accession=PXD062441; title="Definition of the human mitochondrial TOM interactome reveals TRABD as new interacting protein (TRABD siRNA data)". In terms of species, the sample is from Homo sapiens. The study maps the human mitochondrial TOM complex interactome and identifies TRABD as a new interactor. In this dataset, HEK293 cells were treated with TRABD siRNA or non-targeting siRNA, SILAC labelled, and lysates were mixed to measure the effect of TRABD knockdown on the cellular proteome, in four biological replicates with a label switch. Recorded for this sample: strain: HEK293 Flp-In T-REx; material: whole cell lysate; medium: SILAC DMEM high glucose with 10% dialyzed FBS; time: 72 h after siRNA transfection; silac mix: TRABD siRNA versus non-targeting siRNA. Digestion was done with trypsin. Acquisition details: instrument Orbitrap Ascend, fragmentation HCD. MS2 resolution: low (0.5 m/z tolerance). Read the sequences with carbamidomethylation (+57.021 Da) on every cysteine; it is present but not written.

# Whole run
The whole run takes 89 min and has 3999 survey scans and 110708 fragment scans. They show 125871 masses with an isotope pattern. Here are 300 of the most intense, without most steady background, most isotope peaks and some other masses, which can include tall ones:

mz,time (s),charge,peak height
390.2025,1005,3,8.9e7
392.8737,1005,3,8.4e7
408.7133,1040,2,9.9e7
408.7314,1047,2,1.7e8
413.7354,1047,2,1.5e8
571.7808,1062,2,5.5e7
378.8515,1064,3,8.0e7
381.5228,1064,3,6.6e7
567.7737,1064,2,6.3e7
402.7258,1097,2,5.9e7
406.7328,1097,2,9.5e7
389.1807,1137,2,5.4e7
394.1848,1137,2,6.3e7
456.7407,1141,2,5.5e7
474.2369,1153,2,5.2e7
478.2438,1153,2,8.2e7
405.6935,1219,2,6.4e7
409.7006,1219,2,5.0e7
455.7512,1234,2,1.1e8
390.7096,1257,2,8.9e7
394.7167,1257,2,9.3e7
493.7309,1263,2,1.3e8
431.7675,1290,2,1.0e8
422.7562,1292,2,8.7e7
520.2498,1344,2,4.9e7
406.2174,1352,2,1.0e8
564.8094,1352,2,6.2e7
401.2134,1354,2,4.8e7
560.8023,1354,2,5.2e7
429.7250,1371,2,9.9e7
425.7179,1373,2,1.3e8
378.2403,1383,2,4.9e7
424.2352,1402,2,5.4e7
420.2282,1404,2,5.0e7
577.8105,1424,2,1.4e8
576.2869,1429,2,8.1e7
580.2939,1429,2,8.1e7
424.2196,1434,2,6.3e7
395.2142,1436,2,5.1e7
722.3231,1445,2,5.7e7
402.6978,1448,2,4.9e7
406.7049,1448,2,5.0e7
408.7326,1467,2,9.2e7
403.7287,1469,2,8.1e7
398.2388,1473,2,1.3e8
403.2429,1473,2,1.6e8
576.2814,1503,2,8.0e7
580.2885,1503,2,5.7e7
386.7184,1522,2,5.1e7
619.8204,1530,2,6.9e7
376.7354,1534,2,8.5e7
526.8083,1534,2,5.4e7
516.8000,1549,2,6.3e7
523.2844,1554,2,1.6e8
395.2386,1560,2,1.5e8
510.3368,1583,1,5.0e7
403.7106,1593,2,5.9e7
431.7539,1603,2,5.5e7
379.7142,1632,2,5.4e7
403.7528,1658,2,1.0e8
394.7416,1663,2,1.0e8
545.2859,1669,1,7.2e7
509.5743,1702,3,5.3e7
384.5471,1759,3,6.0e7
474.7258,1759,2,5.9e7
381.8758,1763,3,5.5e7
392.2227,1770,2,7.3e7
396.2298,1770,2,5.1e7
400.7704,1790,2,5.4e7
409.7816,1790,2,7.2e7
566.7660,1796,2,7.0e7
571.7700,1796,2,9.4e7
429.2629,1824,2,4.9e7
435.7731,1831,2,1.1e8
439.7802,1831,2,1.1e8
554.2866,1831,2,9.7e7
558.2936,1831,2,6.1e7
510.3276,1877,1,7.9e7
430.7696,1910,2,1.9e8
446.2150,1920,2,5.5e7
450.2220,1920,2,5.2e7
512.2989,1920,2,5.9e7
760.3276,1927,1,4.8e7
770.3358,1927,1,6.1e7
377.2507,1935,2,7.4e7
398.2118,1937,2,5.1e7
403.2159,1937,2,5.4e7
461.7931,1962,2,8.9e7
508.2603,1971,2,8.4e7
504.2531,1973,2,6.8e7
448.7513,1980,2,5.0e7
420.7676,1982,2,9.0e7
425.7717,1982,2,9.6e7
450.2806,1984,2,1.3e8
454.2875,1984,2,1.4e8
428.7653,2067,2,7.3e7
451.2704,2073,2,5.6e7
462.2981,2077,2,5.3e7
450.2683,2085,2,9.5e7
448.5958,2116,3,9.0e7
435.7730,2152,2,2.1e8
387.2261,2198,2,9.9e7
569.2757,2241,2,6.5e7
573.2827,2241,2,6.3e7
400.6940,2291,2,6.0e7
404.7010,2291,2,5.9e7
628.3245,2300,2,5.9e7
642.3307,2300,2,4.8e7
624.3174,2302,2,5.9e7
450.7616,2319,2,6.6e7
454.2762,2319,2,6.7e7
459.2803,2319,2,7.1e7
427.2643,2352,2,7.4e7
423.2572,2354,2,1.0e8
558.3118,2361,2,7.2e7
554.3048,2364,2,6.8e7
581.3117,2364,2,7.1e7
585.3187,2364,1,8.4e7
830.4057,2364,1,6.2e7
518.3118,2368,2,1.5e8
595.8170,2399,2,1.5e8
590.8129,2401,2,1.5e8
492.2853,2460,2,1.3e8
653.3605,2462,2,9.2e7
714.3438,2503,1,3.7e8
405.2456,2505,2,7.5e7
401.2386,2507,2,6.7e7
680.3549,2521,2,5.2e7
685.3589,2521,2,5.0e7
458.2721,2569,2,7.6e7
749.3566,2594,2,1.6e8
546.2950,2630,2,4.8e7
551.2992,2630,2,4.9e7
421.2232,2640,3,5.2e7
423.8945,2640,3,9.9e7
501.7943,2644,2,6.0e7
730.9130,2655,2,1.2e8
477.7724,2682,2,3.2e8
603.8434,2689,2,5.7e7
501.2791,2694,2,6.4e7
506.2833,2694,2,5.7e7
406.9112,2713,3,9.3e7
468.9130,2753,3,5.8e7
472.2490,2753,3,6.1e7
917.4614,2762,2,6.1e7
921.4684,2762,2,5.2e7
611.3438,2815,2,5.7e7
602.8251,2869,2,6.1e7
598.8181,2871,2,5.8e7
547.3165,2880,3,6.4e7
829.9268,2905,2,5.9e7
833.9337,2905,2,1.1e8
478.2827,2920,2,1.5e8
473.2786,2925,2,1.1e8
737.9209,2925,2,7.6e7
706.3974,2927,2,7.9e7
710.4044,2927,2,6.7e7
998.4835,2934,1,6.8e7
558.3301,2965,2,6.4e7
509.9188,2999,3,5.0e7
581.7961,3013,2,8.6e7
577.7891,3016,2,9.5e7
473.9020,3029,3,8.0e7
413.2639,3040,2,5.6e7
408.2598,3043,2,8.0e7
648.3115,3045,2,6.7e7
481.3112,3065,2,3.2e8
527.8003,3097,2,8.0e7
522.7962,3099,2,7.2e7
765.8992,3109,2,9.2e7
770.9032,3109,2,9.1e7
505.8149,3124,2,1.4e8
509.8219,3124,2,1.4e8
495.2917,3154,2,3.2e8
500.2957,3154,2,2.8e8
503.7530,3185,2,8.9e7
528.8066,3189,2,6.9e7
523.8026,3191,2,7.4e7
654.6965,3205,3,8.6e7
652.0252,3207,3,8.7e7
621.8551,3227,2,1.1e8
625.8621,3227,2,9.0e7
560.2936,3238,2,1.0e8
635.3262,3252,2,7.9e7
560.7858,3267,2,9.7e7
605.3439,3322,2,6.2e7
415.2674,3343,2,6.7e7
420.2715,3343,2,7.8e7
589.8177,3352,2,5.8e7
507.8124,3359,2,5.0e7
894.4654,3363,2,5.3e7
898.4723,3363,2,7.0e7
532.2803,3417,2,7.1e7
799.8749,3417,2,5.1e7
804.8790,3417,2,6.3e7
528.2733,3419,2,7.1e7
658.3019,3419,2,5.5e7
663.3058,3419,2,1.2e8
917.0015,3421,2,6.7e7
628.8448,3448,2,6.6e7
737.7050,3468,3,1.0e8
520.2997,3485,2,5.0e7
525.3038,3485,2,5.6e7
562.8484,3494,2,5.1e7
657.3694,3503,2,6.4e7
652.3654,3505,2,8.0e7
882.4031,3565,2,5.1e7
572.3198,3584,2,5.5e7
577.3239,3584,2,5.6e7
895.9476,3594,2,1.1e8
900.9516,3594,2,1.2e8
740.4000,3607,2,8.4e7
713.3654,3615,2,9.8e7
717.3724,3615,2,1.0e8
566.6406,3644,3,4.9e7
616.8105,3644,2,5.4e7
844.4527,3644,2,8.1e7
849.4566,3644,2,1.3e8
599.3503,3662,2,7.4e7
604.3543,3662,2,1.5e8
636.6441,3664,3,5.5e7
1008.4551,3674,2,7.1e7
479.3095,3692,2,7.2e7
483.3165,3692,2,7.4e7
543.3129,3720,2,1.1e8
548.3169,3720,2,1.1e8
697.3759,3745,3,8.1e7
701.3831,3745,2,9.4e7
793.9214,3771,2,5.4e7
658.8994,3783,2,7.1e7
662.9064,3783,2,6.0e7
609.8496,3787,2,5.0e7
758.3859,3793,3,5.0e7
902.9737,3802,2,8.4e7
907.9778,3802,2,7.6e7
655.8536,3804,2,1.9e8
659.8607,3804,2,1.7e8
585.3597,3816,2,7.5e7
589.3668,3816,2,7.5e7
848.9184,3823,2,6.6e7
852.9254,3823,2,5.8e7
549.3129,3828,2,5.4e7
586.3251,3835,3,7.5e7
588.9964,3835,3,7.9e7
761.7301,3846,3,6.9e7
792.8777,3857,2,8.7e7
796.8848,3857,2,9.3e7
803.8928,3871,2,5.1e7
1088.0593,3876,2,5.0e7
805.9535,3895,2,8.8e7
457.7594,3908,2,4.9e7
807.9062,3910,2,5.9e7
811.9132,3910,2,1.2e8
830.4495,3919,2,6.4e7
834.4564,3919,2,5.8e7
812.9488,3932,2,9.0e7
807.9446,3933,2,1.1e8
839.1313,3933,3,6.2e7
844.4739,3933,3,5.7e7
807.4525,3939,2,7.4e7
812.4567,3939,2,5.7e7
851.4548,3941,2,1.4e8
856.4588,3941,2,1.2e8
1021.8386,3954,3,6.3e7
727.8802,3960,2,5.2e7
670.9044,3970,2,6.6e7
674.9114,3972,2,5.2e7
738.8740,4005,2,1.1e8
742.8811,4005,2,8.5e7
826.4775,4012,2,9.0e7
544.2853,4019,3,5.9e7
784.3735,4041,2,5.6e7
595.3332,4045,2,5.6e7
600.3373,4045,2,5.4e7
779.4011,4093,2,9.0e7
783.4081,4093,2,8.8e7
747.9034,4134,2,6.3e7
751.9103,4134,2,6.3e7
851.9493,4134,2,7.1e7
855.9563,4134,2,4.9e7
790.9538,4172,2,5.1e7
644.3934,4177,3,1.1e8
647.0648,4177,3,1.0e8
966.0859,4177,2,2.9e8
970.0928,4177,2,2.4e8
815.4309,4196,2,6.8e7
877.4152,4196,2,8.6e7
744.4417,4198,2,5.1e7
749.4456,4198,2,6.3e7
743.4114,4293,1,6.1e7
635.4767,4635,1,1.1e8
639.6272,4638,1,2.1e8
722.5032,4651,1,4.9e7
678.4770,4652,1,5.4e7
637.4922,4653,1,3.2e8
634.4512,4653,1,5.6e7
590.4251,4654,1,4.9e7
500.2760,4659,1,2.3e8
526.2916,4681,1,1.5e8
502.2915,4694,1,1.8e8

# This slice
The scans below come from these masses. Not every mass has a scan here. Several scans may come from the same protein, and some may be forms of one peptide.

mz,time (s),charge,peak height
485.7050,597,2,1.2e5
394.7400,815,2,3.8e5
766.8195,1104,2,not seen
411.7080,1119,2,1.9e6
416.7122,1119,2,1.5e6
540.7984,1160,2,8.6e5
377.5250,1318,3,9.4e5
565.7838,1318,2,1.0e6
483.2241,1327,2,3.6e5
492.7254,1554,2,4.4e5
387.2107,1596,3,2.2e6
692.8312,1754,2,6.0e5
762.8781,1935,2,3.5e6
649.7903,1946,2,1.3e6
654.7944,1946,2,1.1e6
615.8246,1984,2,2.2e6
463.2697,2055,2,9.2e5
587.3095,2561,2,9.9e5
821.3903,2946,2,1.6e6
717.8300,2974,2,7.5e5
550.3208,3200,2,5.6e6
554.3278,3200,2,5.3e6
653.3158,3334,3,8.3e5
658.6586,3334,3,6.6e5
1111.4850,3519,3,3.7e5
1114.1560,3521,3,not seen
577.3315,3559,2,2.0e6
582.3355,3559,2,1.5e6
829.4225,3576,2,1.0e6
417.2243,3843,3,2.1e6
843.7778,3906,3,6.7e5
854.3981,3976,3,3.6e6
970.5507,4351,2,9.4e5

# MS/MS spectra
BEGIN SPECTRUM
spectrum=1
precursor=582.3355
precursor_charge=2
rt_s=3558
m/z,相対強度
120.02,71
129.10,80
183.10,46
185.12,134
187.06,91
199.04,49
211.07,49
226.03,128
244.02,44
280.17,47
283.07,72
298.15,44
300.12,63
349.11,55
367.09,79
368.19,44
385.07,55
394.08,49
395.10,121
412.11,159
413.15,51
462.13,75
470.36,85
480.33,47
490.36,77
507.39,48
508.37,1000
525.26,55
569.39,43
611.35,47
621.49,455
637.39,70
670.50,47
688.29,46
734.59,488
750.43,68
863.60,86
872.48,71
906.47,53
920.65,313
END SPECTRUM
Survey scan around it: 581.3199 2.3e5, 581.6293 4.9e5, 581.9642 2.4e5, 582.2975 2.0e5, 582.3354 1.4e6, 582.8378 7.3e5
Proposed peptide: ENGELLPILR[+10.0083]
Est. probability: 0.99
Protein: Glutaredoxin-3 (GLRX3, O76003)
Fragment annotation: y1 185.12, y2 298.15, y4 508.37, y5 621.49, y6 734.59, y7 863.60, y8 920.65, b2 244.02, y2-H2O 280.17, y4-H2O 490.36, b2-H2O 226.03, b3-H2O 283.07, b4-H2O 412.11, b5-H2O 525.26

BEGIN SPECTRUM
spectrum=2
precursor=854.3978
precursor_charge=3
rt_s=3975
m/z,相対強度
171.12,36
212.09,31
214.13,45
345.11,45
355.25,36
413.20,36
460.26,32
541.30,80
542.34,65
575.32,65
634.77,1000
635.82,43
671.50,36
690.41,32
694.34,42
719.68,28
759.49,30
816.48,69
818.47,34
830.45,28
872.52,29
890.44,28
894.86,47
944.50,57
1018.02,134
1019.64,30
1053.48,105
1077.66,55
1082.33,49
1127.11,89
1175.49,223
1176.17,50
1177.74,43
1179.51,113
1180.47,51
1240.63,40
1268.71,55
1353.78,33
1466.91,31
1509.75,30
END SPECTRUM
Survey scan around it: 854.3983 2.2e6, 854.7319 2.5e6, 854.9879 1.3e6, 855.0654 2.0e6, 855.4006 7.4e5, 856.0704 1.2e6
Proposed peptide: GGPPFAFVEFEDPR[+10.0083]DAEDAVYGR[+10.0083]
Est. probability: 0.99
Protein: Serine/arginine-rich splicing factor 1 (SRSF1, Q07955)
Fragment annotation: y5 575.32, y6 690.41, y8 890.44, y11 1268.71, y11^2+ 634.77, y14^2+ 830.45, y15^2+ 894.86, y16^2+ 944.50, y17^2+ 1018.02, y18^2+ 1053.48, y19^2+ 1127.11, y20^2+ 1175.49, y21^3+ 816.48, b3 212.09

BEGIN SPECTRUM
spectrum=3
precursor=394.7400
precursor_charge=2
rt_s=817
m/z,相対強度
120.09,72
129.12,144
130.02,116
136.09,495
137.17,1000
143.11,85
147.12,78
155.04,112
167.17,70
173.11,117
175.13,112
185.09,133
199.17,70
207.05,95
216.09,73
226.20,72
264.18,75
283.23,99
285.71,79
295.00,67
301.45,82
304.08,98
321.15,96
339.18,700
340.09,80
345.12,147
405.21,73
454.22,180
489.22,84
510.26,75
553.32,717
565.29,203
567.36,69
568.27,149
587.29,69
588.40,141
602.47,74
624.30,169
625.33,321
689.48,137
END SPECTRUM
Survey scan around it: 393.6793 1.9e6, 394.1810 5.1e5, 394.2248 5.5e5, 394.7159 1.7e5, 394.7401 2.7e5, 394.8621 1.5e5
Proposed peptide: VK[+8.0142]VDGPR[+10.0083]
Est. probability: 0.99
Protein: Serine/arginine-rich splicing factor 1 (SRSF1, Q07955)
Fragment annotation: y1 185.09, y3 339.18, y4 454.22, y5 553.32, y6 689.48, y6^2+ 345.12, y1-H2O 167.17, y2-H2O 264.18, y3-H2O 321.15, b5-H2O 489.22, b6-NH3 587.29

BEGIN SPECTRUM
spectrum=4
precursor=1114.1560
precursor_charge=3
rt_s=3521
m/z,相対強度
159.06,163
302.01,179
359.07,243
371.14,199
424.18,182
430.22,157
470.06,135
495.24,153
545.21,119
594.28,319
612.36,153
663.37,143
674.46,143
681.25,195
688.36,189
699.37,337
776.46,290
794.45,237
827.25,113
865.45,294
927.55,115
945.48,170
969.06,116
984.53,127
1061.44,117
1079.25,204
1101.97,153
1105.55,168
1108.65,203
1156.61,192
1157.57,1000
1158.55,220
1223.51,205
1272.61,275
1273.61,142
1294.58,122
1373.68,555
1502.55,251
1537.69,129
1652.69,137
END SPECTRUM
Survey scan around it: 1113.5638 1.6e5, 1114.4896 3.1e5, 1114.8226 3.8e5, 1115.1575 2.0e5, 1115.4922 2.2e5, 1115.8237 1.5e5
Proposed peptide: ASAGHAVSIAQDDAGADDWETDPDFVNDVSEK[+8.0142]
Est. probability: 0.99
Protein: Src substrate cortactin (CTTN, Q14247)
Fragment annotation: y3 371.14, y6 699.37, y8 945.48, y10 1157.57, y11 1272.61, y12 1373.68, y13 1502.55, y30^3+ 1061.44, b5 424.18, b6 495.24, b7 594.28, b8 681.25, b9 794.45, b10 865.45, b13 1223.51, b13^2+ 612.36, b14 1294.58, b17 1537.69, b18 1652.69, b18^2+ 827.25, b20^2+ 984.53, y8-H2O 927.55, b8-H2O 663.37, b9-H2O 776.46, y10 13C 1158.55, y11 13C 1273.61

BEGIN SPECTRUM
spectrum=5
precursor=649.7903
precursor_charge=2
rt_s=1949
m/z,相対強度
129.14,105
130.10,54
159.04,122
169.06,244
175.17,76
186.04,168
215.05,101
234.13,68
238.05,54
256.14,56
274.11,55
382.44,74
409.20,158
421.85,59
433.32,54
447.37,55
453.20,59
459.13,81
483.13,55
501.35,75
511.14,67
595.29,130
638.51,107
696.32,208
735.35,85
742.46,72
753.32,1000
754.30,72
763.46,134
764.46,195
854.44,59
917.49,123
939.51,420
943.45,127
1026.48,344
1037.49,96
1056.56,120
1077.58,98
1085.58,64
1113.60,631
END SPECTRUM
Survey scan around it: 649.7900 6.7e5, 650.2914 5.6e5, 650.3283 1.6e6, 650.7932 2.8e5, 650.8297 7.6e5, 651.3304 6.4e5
Proposed peptide: GQSSWGTGESFR
Est. probability: 0.99
Protein: Lamin-B2 (LMNB2, Q03252)
Fragment annotation: y1 175.17, y3 409.20, y5 595.29, y6 696.32, y7 753.32, y8 939.51, y9 1026.48, y10 1113.60, b2 186.04, y7-H2O 735.35, b2-NH3 169.06, b3-NH3 256.14, immonium W 159.04, y7 13C 754.30

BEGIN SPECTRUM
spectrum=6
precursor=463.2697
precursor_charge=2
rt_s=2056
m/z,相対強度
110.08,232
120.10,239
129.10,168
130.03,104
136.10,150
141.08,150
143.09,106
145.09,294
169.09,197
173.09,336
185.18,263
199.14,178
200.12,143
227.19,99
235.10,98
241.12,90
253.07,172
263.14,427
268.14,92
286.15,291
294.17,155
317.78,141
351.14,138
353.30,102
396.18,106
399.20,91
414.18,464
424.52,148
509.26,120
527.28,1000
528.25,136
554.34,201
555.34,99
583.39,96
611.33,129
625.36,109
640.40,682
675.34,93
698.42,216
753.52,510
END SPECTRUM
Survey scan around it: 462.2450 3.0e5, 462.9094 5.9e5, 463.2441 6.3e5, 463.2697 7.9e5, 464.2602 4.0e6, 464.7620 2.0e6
Proposed peptide: TALILGGDR[+10.0083]
Est. probability: 0.99
Protein: ATP-dependent RNA helicase DDX54 (DDX54, Q8TDD1)
Fragment annotation: y1 185.18, y4 414.18, y5 527.28, y6 640.40, y7 753.52, b2 173.09, b3 286.15, b4 399.20, y4-H2O 396.18, y5-H2O 509.26, b3-H2O 268.14, a2 145.09, y5 13C 528.25

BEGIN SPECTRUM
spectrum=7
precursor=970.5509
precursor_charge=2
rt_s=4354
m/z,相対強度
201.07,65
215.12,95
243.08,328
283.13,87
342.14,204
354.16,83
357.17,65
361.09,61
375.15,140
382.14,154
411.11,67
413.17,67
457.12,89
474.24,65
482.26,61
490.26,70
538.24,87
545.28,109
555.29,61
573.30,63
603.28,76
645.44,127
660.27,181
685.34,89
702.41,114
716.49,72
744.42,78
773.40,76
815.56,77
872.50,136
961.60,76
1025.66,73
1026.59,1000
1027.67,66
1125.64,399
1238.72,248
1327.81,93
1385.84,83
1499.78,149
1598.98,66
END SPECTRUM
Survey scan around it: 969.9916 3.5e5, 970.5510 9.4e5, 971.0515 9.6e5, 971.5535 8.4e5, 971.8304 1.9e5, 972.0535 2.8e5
Proposed peptide: IEVVNFLVPNAVYDIVK[+8.0142]
Est. probability: 0.99
Protein: Erlin-2 (ERLIN2, O94905)
Fragment annotation: y4 482.26, y5 645.44, y6 744.42, y9 1026.59, y10 1125.64, y11 1238.72, y12 1385.84, y13 1499.78, y14 1598.98, b2 243.08, b3 342.14, b5 555.29, b6 702.41, b5-NH3 538.24, b6-NH3 685.34, a2 215.12, a4 413.17, precursor-H2O^2+ 961.60, y9 13C 1027.67

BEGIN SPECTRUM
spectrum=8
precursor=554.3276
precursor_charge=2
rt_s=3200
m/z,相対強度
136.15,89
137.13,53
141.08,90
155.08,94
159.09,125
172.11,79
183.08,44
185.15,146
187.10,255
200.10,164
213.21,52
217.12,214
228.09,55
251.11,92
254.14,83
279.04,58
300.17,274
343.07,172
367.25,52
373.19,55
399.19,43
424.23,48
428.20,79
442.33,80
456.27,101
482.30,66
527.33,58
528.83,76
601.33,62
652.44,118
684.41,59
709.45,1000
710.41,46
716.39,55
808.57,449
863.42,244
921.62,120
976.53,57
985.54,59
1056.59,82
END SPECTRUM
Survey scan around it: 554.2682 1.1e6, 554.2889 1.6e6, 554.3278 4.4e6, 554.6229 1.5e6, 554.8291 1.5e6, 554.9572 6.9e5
Proposed peptide: GELVGGLDIVK[+8.0142]
Est. probability: 0.99
Protein: Glutaredoxin-3 (GLRX3, O76003)
Fragment annotation: y1 155.08, y2 254.14, y3 367.25, y4 482.30, y6 652.44, y7 709.45, y8 808.57, y9 921.62, b2 187.10, b3 300.17, b4 399.19, b5 456.27, a2 159.09, a5 428.20, y7 13C 710.41

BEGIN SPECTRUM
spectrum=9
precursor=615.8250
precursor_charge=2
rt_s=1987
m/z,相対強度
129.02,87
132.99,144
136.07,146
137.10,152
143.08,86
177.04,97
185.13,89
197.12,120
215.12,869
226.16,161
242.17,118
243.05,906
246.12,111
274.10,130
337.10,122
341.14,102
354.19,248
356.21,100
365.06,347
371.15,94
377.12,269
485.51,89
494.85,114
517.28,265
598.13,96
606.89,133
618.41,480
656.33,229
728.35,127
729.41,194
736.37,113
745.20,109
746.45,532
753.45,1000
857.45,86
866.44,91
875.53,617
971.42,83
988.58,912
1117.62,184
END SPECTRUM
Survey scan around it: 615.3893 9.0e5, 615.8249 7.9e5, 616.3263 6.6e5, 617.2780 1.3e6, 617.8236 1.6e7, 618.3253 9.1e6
Proposed peptide: LELEQTYQAK[+8.0142]
Est. probability: 0.99
Protein: Lamin-B2 (LMNB2, Q03252)
Fragment annotation: y2 226.16, y3 354.19, y4 517.28, y5 618.41, y6 746.45, y7 875.53, y8 988.58, y8^2+ 494.85, y9 1117.62, b2 243.05, b3 356.21, y1-H2O 137.10, y6-H2O 728.35, y6-NH3 729.41, y7-H2O 857.45, a2 215.12, precursor-H2O^2+ 606.89, immonium Y 136.07

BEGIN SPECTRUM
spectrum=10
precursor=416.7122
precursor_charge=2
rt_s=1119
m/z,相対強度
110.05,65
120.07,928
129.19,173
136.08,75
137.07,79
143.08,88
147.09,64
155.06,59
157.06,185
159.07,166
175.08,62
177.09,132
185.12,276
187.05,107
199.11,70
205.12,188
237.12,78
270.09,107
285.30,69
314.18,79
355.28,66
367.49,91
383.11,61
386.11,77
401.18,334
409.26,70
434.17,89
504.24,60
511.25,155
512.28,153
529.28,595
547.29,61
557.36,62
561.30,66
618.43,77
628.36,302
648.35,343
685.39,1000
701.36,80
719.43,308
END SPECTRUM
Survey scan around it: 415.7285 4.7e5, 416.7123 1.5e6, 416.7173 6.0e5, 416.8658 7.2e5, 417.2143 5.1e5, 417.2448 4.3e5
Proposed peptide: FGVQSER[+10.0083]
Est. probability: 0.99
Protein: Src substrate cortactin (CTTN, Q14247)
Fragment annotation: y1 185.12, y2 314.18, y3 401.18, y4 529.28, y5 628.36, y6 685.39, b2 205.12, b6 648.35, y3-H2O 383.11, y4-H2O 511.25, b2-H2O 187.05, a2 177.09

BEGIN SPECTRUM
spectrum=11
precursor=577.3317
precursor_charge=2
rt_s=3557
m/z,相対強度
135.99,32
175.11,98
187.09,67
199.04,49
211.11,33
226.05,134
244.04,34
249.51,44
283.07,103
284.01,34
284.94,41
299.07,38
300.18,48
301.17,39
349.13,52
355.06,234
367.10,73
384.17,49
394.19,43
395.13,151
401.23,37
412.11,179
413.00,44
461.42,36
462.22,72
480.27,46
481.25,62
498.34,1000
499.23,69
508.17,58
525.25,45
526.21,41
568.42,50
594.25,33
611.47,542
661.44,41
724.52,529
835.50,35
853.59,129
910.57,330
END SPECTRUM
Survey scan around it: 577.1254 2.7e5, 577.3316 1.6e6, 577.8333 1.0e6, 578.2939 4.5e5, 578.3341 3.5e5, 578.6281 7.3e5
Against scan 1, the neutral mass is about 10.01 Da lighter. Recurring here: that scan's b2. Moved by the same mass: scan 1's y1 to 175.11, y4 to 498.34, y5 to 611.47, y6 to 724.52, y7 to 853.59.
Proposed peptide: ENGELLPILR
Est. probability: 0.99
Protein: Glutaredoxin-3 (GLRX3, O76003)
Fragment annotation: y1 175.11, y3 401.23, y4 498.34, y5 611.47, y6 724.52, y7 853.59, y8 910.57, b2 244.04, y3-NH3 384.17, y4-H2O 480.27, y4-NH3 481.25, y7-H2O 835.50, b2-H2O 226.05, b3-H2O 283.07, b4-H2O 412.11, b5-H2O 525.25, precursor-H2O^2+ 568.42, b4-H2O 13C 413.00, y4 13C 499.23

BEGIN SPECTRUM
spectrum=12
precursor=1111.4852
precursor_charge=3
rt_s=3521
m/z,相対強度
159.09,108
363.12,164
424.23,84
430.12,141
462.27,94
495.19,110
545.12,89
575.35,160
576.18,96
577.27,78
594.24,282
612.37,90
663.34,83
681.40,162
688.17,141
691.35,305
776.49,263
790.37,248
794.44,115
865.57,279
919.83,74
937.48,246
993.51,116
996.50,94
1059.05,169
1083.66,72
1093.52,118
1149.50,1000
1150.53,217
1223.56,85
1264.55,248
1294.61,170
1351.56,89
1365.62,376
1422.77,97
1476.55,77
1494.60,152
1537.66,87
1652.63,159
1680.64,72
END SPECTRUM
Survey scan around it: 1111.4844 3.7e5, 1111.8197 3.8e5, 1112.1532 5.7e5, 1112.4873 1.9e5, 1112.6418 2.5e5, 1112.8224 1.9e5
Relative to scan 4, this peptide measures about 8.01 Da lighter. Shared peaks include that scan's b8, b9, b10, b13, b13^2+, b14, b17 and b18. Moved by the same mass: scan 4's y3 to 363.12, y6 to 691.35, y8 to 937.48, y10 to 1149.50, y11 to 1264.55.
Proposed peptide: ASAGHAVSIAQDDAGADDWETDPDFVNDVSEK
Est. probability: 0.99
Protein: Src substrate cortactin (CTTN, Q14247)
Fragment annotation: y3 363.12, y4 462.27, y6 691.35, y7 790.37, y8 937.48, y10 1149.50, y10^2+ 575.35, y11 1264.55, y12 1365.62, y13 1494.60, y14 1680.64, y30^3+ 1059.05, b5 424.23, b6 495.19, b7 594.24, b8 681.40, b9 794.44, b10 865.57, b11 993.51, b13 1223.56, b13^2+ 612.37, b14 1294.61, b15 1351.56, b16 1422.77, b17 1537.66, b18 1652.63, b19^2+ 919.83, b8-H2O 663.34, b9-H2O 776.49, b22-H2O^2+ 1083.66, y10 13C 1150.53

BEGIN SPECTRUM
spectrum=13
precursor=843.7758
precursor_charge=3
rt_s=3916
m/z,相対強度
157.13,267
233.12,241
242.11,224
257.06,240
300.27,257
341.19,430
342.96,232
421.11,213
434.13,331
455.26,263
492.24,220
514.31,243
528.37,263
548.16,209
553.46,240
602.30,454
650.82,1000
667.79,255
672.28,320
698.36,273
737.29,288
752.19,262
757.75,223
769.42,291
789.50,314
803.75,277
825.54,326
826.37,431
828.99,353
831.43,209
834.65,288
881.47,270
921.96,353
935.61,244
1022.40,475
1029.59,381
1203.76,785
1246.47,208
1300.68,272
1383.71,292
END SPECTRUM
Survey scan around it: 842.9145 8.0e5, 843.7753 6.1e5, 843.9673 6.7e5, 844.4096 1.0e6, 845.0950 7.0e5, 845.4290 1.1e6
Proposed peptide: AGQMVTVWAAGAGVAHSPPSTLVWK[+8.0142]
Est. probability: 0.90
Protein: Lamin-B2 (LMNB2, Q03252)
Fragment annotation: y2 341.19, y4 553.46, y8 935.61, y15^2+ 757.75, y17^2+ 828.99, y18^2+ 921.96, b3 257.06, b14^2+ 650.82, y9 or y20^2+ 1022.40

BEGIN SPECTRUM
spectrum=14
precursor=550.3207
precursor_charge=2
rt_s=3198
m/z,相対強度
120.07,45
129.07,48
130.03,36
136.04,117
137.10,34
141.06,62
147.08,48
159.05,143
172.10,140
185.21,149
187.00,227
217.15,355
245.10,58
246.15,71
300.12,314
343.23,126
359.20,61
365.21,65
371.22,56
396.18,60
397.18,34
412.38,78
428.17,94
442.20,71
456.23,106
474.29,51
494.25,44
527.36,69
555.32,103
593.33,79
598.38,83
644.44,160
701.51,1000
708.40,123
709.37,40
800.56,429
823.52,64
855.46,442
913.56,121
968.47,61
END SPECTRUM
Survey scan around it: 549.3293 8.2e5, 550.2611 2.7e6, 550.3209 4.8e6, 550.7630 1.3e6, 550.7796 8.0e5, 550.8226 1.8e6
Relative to scan 8, the neutral mass is about 8.01 Da lighter. Recurring here: that scan's b2, b3 and b5. Shifted by that mass: scan 8's y1 to 147.08, y2 to 246.15, y3 to 359.20, y4 to 474.29, y6 to 644.44.
Proposed peptide: GELVGGLDIVK
Est. probability: 0.99
Protein: Glutaredoxin-3 (GLRX3, O76003)
Fragment annotation: y1 147.08, y2 246.15, y3 359.20, y4 474.29, y6 644.44, y7 701.51, y8 800.56, y9 913.56, b2 187.00, b3 300.12, b5 456.23, y1-H2O 129.07, a2 159.05, a4 371.22, a7 598.38

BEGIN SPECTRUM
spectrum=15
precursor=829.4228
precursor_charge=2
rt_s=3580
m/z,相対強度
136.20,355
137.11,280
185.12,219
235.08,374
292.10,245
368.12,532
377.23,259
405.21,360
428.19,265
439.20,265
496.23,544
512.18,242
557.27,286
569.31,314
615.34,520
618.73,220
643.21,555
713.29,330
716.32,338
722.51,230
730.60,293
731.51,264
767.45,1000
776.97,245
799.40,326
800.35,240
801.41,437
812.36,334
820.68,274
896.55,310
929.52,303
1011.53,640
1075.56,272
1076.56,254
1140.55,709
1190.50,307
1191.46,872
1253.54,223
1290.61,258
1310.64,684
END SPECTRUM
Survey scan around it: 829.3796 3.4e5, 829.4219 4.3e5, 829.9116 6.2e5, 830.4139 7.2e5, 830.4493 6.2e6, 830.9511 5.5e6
Proposed peptide: LSFGLEDEPLETATK[+8.0142]
Est. probability: 0.99
Protein: Erlin-2 (ERLIN2, O94905)
Fragment annotation: y4 428.19, y5 557.27, y7 767.45, y8 896.55, y9 1011.53, y10 1140.55, y11 1253.54, y12 1310.64, b4 405.21, a4 377.23, precursor-H2O^2+ 820.68

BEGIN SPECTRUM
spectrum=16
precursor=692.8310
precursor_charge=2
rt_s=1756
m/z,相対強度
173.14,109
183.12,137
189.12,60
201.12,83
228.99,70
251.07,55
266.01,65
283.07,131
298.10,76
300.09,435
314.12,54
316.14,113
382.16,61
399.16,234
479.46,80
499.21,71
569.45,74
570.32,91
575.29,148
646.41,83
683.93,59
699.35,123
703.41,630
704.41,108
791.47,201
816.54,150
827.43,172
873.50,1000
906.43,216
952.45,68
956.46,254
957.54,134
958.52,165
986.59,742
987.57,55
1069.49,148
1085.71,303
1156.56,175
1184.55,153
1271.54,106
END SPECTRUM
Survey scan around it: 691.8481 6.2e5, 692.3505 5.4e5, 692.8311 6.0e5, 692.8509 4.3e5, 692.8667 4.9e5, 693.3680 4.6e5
Proposed peptide: VESLEQEAANER[+10.0083]
Est. probability: 0.99
Protein: Amyloid-beta precursor protein (APP, P05067)
Fragment annotation: y2 314.12, y4 499.21, y5 570.32, y6 699.35, y7 827.43, y8 956.46, y9 1069.49, y10 1156.56, b2 228.99, b3 316.14, b3-H2O 298.10, a2 201.12, precursor-H2O^2+ 683.93

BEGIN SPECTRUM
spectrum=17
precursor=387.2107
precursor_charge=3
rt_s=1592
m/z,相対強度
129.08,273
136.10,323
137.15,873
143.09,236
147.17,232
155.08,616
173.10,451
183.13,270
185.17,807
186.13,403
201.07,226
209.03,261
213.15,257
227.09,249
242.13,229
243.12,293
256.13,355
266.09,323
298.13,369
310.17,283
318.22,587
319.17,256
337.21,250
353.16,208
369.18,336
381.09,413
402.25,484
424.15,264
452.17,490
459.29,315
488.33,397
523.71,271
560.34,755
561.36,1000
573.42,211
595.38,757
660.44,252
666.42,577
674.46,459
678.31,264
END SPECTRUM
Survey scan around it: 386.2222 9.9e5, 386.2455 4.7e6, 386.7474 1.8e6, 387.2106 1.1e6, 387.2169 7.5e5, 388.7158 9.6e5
Proposed peptide: LDGAHAPELTK[+8.0142]
Est. probability: 0.99
Protein: Glutaredoxin-3 (GLRX3, O76003)
Fragment annotation: y1 155.08, y2 256.13, y3 369.18, y5 595.38, y5^2+ 298.13, y6 666.42, y7^2+ 402.25, y10^2+ 523.71, a2 201.07

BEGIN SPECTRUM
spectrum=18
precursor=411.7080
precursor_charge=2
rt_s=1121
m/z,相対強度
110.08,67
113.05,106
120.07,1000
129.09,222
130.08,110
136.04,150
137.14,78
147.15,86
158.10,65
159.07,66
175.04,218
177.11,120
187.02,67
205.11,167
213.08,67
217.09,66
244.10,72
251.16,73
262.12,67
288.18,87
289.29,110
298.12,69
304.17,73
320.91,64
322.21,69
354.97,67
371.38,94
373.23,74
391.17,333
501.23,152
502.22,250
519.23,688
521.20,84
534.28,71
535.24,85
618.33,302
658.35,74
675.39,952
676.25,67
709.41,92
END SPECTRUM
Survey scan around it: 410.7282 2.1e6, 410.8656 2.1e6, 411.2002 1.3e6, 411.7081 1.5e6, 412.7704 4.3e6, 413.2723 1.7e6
Against scan 10, this peptide measures about 10.01 Da lighter. Recurring here: scan 10's b2. Shifted by that mass: that scan's y1 to 175.04, y3 to 391.17, y4 to 519.23, y5 to 618.33, y6 to 675.39.
Proposed peptide: FGVQSER
Est. probability: 0.65
Alternatives: FGVQTDR - 0.35
More than one sequence is compatible with the scan.
Protein: Src substrate cortactin (CTTN, Q14247), if the peptide is right
Fragment annotation, taking the likeliest candidate: y1 175.04, y3 391.17, y4 519.23, y5 618.33, y6 675.39, b2 205.11, y1-NH3 158.10, y3-H2O 373.23, y6-NH3 658.35, b2-H2O 187.02, a2 177.11, b5-H2O or y4-H2O 501.23, b5-NH3 or y4-NH3 502.22, y6 13C 676.25

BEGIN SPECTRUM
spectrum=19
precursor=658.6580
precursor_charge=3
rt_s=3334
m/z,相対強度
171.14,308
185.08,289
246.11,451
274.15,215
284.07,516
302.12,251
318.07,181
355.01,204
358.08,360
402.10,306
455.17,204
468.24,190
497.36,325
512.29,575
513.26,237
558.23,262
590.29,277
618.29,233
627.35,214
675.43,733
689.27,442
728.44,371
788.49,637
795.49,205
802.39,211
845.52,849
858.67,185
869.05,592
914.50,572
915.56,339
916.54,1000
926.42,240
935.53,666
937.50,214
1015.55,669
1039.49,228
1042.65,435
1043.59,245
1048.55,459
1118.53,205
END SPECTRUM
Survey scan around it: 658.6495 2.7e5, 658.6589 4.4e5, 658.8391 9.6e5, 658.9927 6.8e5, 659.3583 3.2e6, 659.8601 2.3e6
Proposed peptide: TK[+8.0142]PSDEEMLFIYGHYK[+8.0142]
Est. probability: 0.99
Protein: Acyl-CoA-binding protein (DBI, P07108)
Fragment annotation: y4 512.29, y5 675.43, y6 788.49, y7 935.53, y7^2+ 468.24, y8 1048.55, y9^2+ 590.29, y14^2+ 869.05, b7 795.49, b8 926.42, b9 1039.49, y4 13C 513.26

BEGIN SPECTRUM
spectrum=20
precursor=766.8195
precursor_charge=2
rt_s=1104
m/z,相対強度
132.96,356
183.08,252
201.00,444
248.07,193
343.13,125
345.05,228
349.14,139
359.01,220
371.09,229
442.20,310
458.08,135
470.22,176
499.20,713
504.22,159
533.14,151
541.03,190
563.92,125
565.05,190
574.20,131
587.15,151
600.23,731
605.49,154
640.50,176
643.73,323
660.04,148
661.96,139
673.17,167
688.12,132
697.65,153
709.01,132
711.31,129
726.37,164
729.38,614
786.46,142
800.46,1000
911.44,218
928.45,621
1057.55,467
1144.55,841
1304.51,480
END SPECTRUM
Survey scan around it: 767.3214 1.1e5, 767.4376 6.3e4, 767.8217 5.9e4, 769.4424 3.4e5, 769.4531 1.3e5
Proposed peptide: EVCSEQAETGPCR[+10.0083]
Est. probability: 0.99
Protein: Amyloid-beta precursor protein (APP, P05067)
Fragment annotation: y2 345.05, y3 442.20, y4 499.20, y5 600.23, y6 729.38, y7 800.46, y8 928.45, y9 1057.55, y10 1144.55, y11 1304.51, y6-H2O 711.31, y8-NH3 911.44, y10-H2O^2+ 563.92, y11-H2O^2+ 643.73, b3-H2O 371.09, b4-H2O 458.08, b5-H2O 587.15, a2 201.00

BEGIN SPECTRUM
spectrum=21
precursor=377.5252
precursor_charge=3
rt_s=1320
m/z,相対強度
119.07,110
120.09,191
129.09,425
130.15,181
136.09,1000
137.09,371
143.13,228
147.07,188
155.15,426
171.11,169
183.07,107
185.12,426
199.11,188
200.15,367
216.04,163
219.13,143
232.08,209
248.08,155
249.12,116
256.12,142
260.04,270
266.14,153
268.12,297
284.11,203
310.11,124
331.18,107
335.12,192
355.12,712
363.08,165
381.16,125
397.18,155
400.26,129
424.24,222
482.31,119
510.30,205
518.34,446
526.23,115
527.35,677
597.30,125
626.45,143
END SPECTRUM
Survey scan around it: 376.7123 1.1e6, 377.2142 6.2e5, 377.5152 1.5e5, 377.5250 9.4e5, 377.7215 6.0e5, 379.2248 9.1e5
Proposed peptide: K[+8.0142]EDMTYAVR[+10.0083]
Est. probability: 0.99
Protein: Serine/arginine-rich splicing factor 1 (SRSF1, Q07955)
Fragment annotation: y1 185.12, y2 284.11, y3 355.12, y4 518.34, y5^2+ 310.11, b2 266.14, b3 381.16, b3-H2O 363.08, b7^2+ or y7-H2O^2+ 424.24, immonium Y 136.09

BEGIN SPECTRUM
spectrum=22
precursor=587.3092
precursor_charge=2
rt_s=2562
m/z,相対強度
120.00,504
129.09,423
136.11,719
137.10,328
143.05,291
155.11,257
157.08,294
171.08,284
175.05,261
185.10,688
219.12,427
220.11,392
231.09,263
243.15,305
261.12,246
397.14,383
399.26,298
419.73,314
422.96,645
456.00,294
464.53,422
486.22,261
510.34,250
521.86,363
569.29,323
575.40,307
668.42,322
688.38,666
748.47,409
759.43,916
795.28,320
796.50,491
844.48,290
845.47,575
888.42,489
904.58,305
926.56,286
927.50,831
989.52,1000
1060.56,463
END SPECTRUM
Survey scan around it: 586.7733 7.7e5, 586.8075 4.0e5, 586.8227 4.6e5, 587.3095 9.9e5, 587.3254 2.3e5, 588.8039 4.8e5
Proposed peptide: IATEAIENFR[+10.0083]
Est. probability: 0.99
Protein: ATP-dependent translocase ABCB1 (ABCB1, P08183)
Fragment annotation: y4 575.40, y5 688.38, y6 759.43, y7 888.42, y8 989.52, y9 1060.56, b5 486.22, b4-H2O 397.14, a2 157.08, y1 or b2 185.10, immonium F 120.00

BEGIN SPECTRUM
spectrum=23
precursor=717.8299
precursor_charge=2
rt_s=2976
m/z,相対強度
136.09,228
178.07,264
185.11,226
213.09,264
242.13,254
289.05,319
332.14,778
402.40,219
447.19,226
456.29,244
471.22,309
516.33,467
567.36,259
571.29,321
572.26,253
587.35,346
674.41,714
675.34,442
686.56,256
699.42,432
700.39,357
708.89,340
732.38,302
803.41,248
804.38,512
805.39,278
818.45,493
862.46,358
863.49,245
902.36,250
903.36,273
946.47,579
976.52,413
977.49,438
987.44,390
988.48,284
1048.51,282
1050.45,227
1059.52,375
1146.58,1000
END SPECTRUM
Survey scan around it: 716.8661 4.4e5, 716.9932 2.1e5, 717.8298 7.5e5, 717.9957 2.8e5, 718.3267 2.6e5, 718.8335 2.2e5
Proposed peptide: CQSLQEELDFR[+10.0083]
Est. probability: 0.99
Protein: Lamin-B2 (LMNB2, Q03252)
Fragment annotation: y1 185.11, y2 332.14, y3 447.19, y6 818.45, y7 946.47, y8 1059.52, y9 1146.58, b2 289.05, b8 988.48, b4-H2O 471.22, precursor-H2O^2+ 708.89

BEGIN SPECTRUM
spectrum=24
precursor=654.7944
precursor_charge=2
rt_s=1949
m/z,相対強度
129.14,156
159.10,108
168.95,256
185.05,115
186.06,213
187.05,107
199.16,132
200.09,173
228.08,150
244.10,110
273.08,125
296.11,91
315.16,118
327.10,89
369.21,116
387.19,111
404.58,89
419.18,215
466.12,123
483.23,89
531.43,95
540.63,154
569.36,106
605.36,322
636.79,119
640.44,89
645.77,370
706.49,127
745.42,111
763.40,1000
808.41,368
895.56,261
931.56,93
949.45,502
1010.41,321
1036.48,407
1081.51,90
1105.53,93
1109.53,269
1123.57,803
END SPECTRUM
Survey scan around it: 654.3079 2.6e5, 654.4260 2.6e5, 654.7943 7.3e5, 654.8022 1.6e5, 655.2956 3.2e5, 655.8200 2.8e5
Against scan 5, the neutral mass is about 10.01 Da heavier. Shared peaks include that scan's b2. Shifted by that mass: that scan's y1 to 185.05, y3 to 419.18, y5 to 605.36, y6 to 706.49, y7 to 763.40.
Proposed peptide: GQSSWGTGESFR[+10.0083]
Est. probability: 0.99
Protein: Lamin-B2 (LMNB2, Q03252)
Fragment annotation: y1 185.05, y3 419.18, y5 605.36, y6 706.49, y7 763.40, y8 949.45, y9 1036.48, y10 1123.57, b2 186.06, b3 273.08, y2-NH3 315.16, y7-H2O 745.42, y10-H2O 1105.53, b2-NH3 168.95, precursor-H2O^2+ 645.77, immonium W 159.10

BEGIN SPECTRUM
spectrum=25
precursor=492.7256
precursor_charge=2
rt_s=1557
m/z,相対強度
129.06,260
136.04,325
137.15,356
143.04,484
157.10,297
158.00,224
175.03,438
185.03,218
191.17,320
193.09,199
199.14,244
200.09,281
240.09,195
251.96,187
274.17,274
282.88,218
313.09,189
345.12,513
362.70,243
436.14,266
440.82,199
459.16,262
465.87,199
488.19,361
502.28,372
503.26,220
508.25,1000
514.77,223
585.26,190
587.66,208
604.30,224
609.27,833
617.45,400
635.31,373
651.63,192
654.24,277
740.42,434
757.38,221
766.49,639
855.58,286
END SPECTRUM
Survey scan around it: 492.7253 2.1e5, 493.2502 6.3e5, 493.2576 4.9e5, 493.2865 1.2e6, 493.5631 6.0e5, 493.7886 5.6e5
Proposed peptide: EDMTYAVR
Est. probability: 0.99
Protein: Serine/arginine-rich splicing factor 1 (SRSF1, Q07955)
Fragment annotation: y1 175.03, y2 274.17, y3 345.12, y4 508.25, y5 609.27, y6 740.42, y7 855.58, y1-H2O 157.10, b4-H2O 459.16, immonium Y 136.04

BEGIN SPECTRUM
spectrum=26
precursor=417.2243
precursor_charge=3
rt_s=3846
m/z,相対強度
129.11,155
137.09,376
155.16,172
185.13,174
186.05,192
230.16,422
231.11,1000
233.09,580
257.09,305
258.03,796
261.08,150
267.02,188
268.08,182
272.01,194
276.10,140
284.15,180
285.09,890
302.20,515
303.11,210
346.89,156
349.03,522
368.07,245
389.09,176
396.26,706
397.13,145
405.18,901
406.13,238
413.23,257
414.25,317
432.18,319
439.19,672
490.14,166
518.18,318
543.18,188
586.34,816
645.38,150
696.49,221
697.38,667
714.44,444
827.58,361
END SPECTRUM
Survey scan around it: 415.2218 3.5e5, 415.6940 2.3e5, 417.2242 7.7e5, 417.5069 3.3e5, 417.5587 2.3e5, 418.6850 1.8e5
Proposed peptide: QFFLQFHFK[+8.0142]
Est. probability: 0.99
Protein: Splicing factor 3A subunit 2 (SF3A2, Q15428)
Fragment annotation: y1 155.16, y2 302.20, y3 439.19, y4 586.34, y5 714.44, y6 827.58, y6^2+ 414.25, b2 276.10, y1-H2O 137.09, y2-H2O 284.15, b3-H2O 405.18, b3-H2O 13C 406.13

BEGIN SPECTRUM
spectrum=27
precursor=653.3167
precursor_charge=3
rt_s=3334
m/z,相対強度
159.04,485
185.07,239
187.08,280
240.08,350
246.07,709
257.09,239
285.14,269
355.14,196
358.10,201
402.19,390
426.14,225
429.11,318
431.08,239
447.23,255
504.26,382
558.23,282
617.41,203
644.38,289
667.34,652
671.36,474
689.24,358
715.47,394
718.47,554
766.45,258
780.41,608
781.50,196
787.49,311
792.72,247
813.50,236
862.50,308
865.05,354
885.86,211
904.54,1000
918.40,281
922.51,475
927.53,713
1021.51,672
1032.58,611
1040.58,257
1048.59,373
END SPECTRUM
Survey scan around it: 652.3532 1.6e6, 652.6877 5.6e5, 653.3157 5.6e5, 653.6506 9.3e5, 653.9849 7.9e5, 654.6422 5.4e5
Proposed peptide: TKPSDEEMLFIYGHYK
Est. probability: 0.99
Protein: Acyl-CoA-binding protein (DBI, P07108)
Fragment annotation: y3 447.23, y4 504.26, y5 667.34, y6 780.41, y7 927.53, y8 1040.58, y11^2+ 715.47, y14^2+ 865.05, b7 787.49, b8 918.40, y6 13C 781.50

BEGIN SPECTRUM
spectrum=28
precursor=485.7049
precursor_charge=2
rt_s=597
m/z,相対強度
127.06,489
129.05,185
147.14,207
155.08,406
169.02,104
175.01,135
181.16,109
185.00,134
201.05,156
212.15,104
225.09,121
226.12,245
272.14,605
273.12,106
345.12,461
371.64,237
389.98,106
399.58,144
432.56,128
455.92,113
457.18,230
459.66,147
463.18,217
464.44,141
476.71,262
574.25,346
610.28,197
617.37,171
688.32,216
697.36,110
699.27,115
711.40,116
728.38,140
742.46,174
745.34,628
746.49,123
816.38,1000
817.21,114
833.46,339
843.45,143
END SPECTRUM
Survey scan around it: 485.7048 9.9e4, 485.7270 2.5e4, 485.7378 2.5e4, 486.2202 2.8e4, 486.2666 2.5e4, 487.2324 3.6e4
Proposed peptide: GPAGNNDCR[+10.0083]
Est. probability: 0.99
Protein: Serine/arginine-rich splicing factor 1 (SRSF1, Q07955)
Fragment annotation: y1 185.00, y2 345.12, y4 574.25, y5 688.32, y6 745.34, y7 816.38, y8^2+ 457.18, b2 155.08, b3 226.12, a2 127.06, precursor-H2O^2+ 476.71, y6 13C 746.49, y7 13C 817.21

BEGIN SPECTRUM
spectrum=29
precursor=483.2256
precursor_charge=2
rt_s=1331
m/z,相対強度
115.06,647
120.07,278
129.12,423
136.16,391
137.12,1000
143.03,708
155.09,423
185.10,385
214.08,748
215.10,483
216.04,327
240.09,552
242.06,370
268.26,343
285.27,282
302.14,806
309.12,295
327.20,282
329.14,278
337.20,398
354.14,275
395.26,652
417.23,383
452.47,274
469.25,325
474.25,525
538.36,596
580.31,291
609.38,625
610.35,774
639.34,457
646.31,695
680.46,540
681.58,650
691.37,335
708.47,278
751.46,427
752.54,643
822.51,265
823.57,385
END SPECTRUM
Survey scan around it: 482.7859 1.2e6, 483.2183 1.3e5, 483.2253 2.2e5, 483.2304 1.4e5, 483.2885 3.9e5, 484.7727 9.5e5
Proposed peptide: QQEYDFK[+8.0142]
Est. probability: 0.98
Protein: Lamin-B2 (LMNB2, Q03252)
Fragment annotation: y1 155.09, y2 302.14, y3 417.23, y4 580.31, y1-H2O 137.12, y2-NH3 285.27, b2-NH3 240.09, precursor-H2O^2+ 474.25, immonium F 120.07, immonium Y 136.16

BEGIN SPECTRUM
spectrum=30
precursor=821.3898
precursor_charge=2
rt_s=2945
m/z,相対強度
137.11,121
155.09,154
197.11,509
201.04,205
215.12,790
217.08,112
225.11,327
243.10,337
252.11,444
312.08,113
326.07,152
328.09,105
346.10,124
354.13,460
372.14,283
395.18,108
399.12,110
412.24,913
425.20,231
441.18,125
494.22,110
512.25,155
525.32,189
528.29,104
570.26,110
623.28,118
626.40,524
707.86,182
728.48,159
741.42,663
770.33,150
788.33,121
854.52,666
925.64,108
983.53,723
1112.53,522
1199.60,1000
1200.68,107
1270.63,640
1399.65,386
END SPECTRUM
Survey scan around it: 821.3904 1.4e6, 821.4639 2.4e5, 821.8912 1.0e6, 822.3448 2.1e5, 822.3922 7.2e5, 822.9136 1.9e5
Proposed peptide: ELEASEELDTICPK[+8.0142]
Est. probability: 0.99
Protein: Glutaredoxin-3 (GLRX3, O76003)
Fragment annotation: y1 155.09, y2 252.11, y3 412.24, y4 525.32, y5 626.40, y6 741.42, y7 854.52, y8 983.53, y9 1112.53, y10 1199.60, y11 1270.63, y12 1399.65, b2 243.10, b3 372.14, b7 788.33, y1-H2O 137.11, y3-NH3 395.18, b2-H2O 225.11, b3-H2O 354.13, b4-H2O 425.20, b5-H2O 512.25, b7-H2O 770.33, a2 215.12, y10 13C 1200.68

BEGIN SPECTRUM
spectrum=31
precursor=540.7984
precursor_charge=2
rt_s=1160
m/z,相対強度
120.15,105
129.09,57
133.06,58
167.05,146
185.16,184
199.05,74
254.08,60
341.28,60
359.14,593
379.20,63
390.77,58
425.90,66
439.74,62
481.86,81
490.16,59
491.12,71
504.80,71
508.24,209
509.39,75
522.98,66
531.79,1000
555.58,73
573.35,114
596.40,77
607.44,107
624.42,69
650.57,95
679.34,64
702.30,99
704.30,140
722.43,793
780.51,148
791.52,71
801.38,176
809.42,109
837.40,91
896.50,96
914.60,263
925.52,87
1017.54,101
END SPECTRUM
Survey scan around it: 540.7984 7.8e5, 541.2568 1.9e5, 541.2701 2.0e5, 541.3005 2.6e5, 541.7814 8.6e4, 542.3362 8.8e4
Proposed peptide: R[+10.0083]LVEVDSSR[+10.0083]
Est. probability: 0.99
Protein: Lamin-B2 (LMNB2, Q03252)
Fragment annotation: y1 185.16, y3 359.14, y5 573.35, y6 702.30, y7 801.38, y8 914.60, b3 379.20, b4 508.24, b5 607.44, b6 722.43, b7 809.42, b8 896.50, y1-H2O 167.05, y2-H2O 254.08, y3-H2O 341.28, b7-H2O 791.52, precursor-H2O^2+ 531.79, b4 13C 509.39

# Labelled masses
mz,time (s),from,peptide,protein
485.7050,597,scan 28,GPAGNNDCR[+10.0083],SRSF1
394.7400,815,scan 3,VK[+8.0142]VDGPR[+10.0083],SRSF1
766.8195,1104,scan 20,EVCSEQAETGPCR[+10.0083],APP
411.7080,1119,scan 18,FGVQSER (uncertain),"CTTN, if the peptide is right"
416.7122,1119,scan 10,FGVQSER[+10.0083],CTTN
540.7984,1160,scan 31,R[+10.0083]LVEVDSSR[+10.0083],LMNB2
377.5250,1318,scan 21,K[+8.0142]EDMTYAVR[+10.0083],SRSF1
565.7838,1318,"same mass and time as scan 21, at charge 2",K[+8.0142]EDMTYAVR[+10.0083],SRSF1
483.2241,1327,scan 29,QQEYDFK[+8.0142],LMNB2
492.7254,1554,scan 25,EDMTYAVR,SRSF1
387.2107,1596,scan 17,LDGAHAPELTK[+8.0142],GLRX3
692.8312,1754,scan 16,VESLEQEAANER[+10.0083],APP
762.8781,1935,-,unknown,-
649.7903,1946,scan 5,GQSSWGTGESFR,LMNB2
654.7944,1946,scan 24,GQSSWGTGESFR[+10.0083],LMNB2
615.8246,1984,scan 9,LELEQTYQAK[+8.0142],LMNB2
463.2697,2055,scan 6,TALILGGDR[+10.0083],DDX54
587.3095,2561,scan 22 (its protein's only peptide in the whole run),IATEAIENFR[+10.0083],ABCB1 (rests on one peptide)
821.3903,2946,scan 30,ELEASEELDTICPK[+8.0142],GLRX3
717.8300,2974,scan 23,CQSLQEELDFR[+10.0083],LMNB2
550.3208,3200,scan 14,GELVGGLDIVK,GLRX3
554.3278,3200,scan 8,GELVGGLDIVK[+8.0142],GLRX3
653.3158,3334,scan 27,TKPSDEEMLFIYGHYK,DBI
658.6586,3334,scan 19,TK[+8.0142]PSDEEMLFIYGHYK[+8.0142],DBI
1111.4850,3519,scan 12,ASAGHAVSIAQDDAGADDWETDPDFVNDVSEK,CTTN
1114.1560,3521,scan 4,ASAGHAVSIAQDDAGADDWETDPDFVNDVSEK[+8.0142],CTTN
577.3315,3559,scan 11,ENGELLPILR,GLRX3
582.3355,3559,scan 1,ENGELLPILR[+10.0083],GLRX3
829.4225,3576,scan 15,LSFGLEDEPLETATK[+8.0142],ERLIN2
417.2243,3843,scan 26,QFFLQFHFK[+8.0142],SF3A2
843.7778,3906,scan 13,AGQMVTVWAAGAGVAHSPPSTLVWK[+8.0142],LMNB2
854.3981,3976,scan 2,GGPPFAFVEFEDPR[+10.0083]DAEDAVYGR[+10.0083],SRSF1
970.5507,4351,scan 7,IEVVNFLVPNAVYDIVK[+8.0142],ERLIN2

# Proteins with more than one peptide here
- Scans 1, 8, 11, 14, 17 and 30: 4 peptides of Glutaredoxin-3 (GLRX3, O76003). These scans cover residues 100-110, 218-231, 309-319 and 323-332 of its 335 residues.
- Scans 2, 3, 21, 25 and 28: 5 peptides of Serine/arginine-rich splicing factor 1 (SRSF1, Q07955). These scans cover residues 9-17, 52-74, 165-173 and 192-198 of its 248 residues.
- Scans 4, 10 and 12: 2 peptides of Src substrate cortactin (CTTN, Q14247). These scans cover residues 4-35 and 273-279 of its 550 residues. Scan 18 may belong here too.
- Scans 5, 9, 13, 23, 24, 29 and 31: 6 peptides of Lamin-B2 (LMNB2, Q03252). These scans cover residues 212-222, 240-255, 276-285 and 525-561 of its 620 residues.
- Scans 7 and 15: 2 peptides of Erlin-2 (ERLIN2, O94905). These scans cover residues 89-105 and 323-337 of its 339 residues.
- Scans 16 and 20: 2 peptides of Amyloid-beta precursor protein (APP, P05067). These scans cover residues 289-301 and 439-450 of its 770 residues.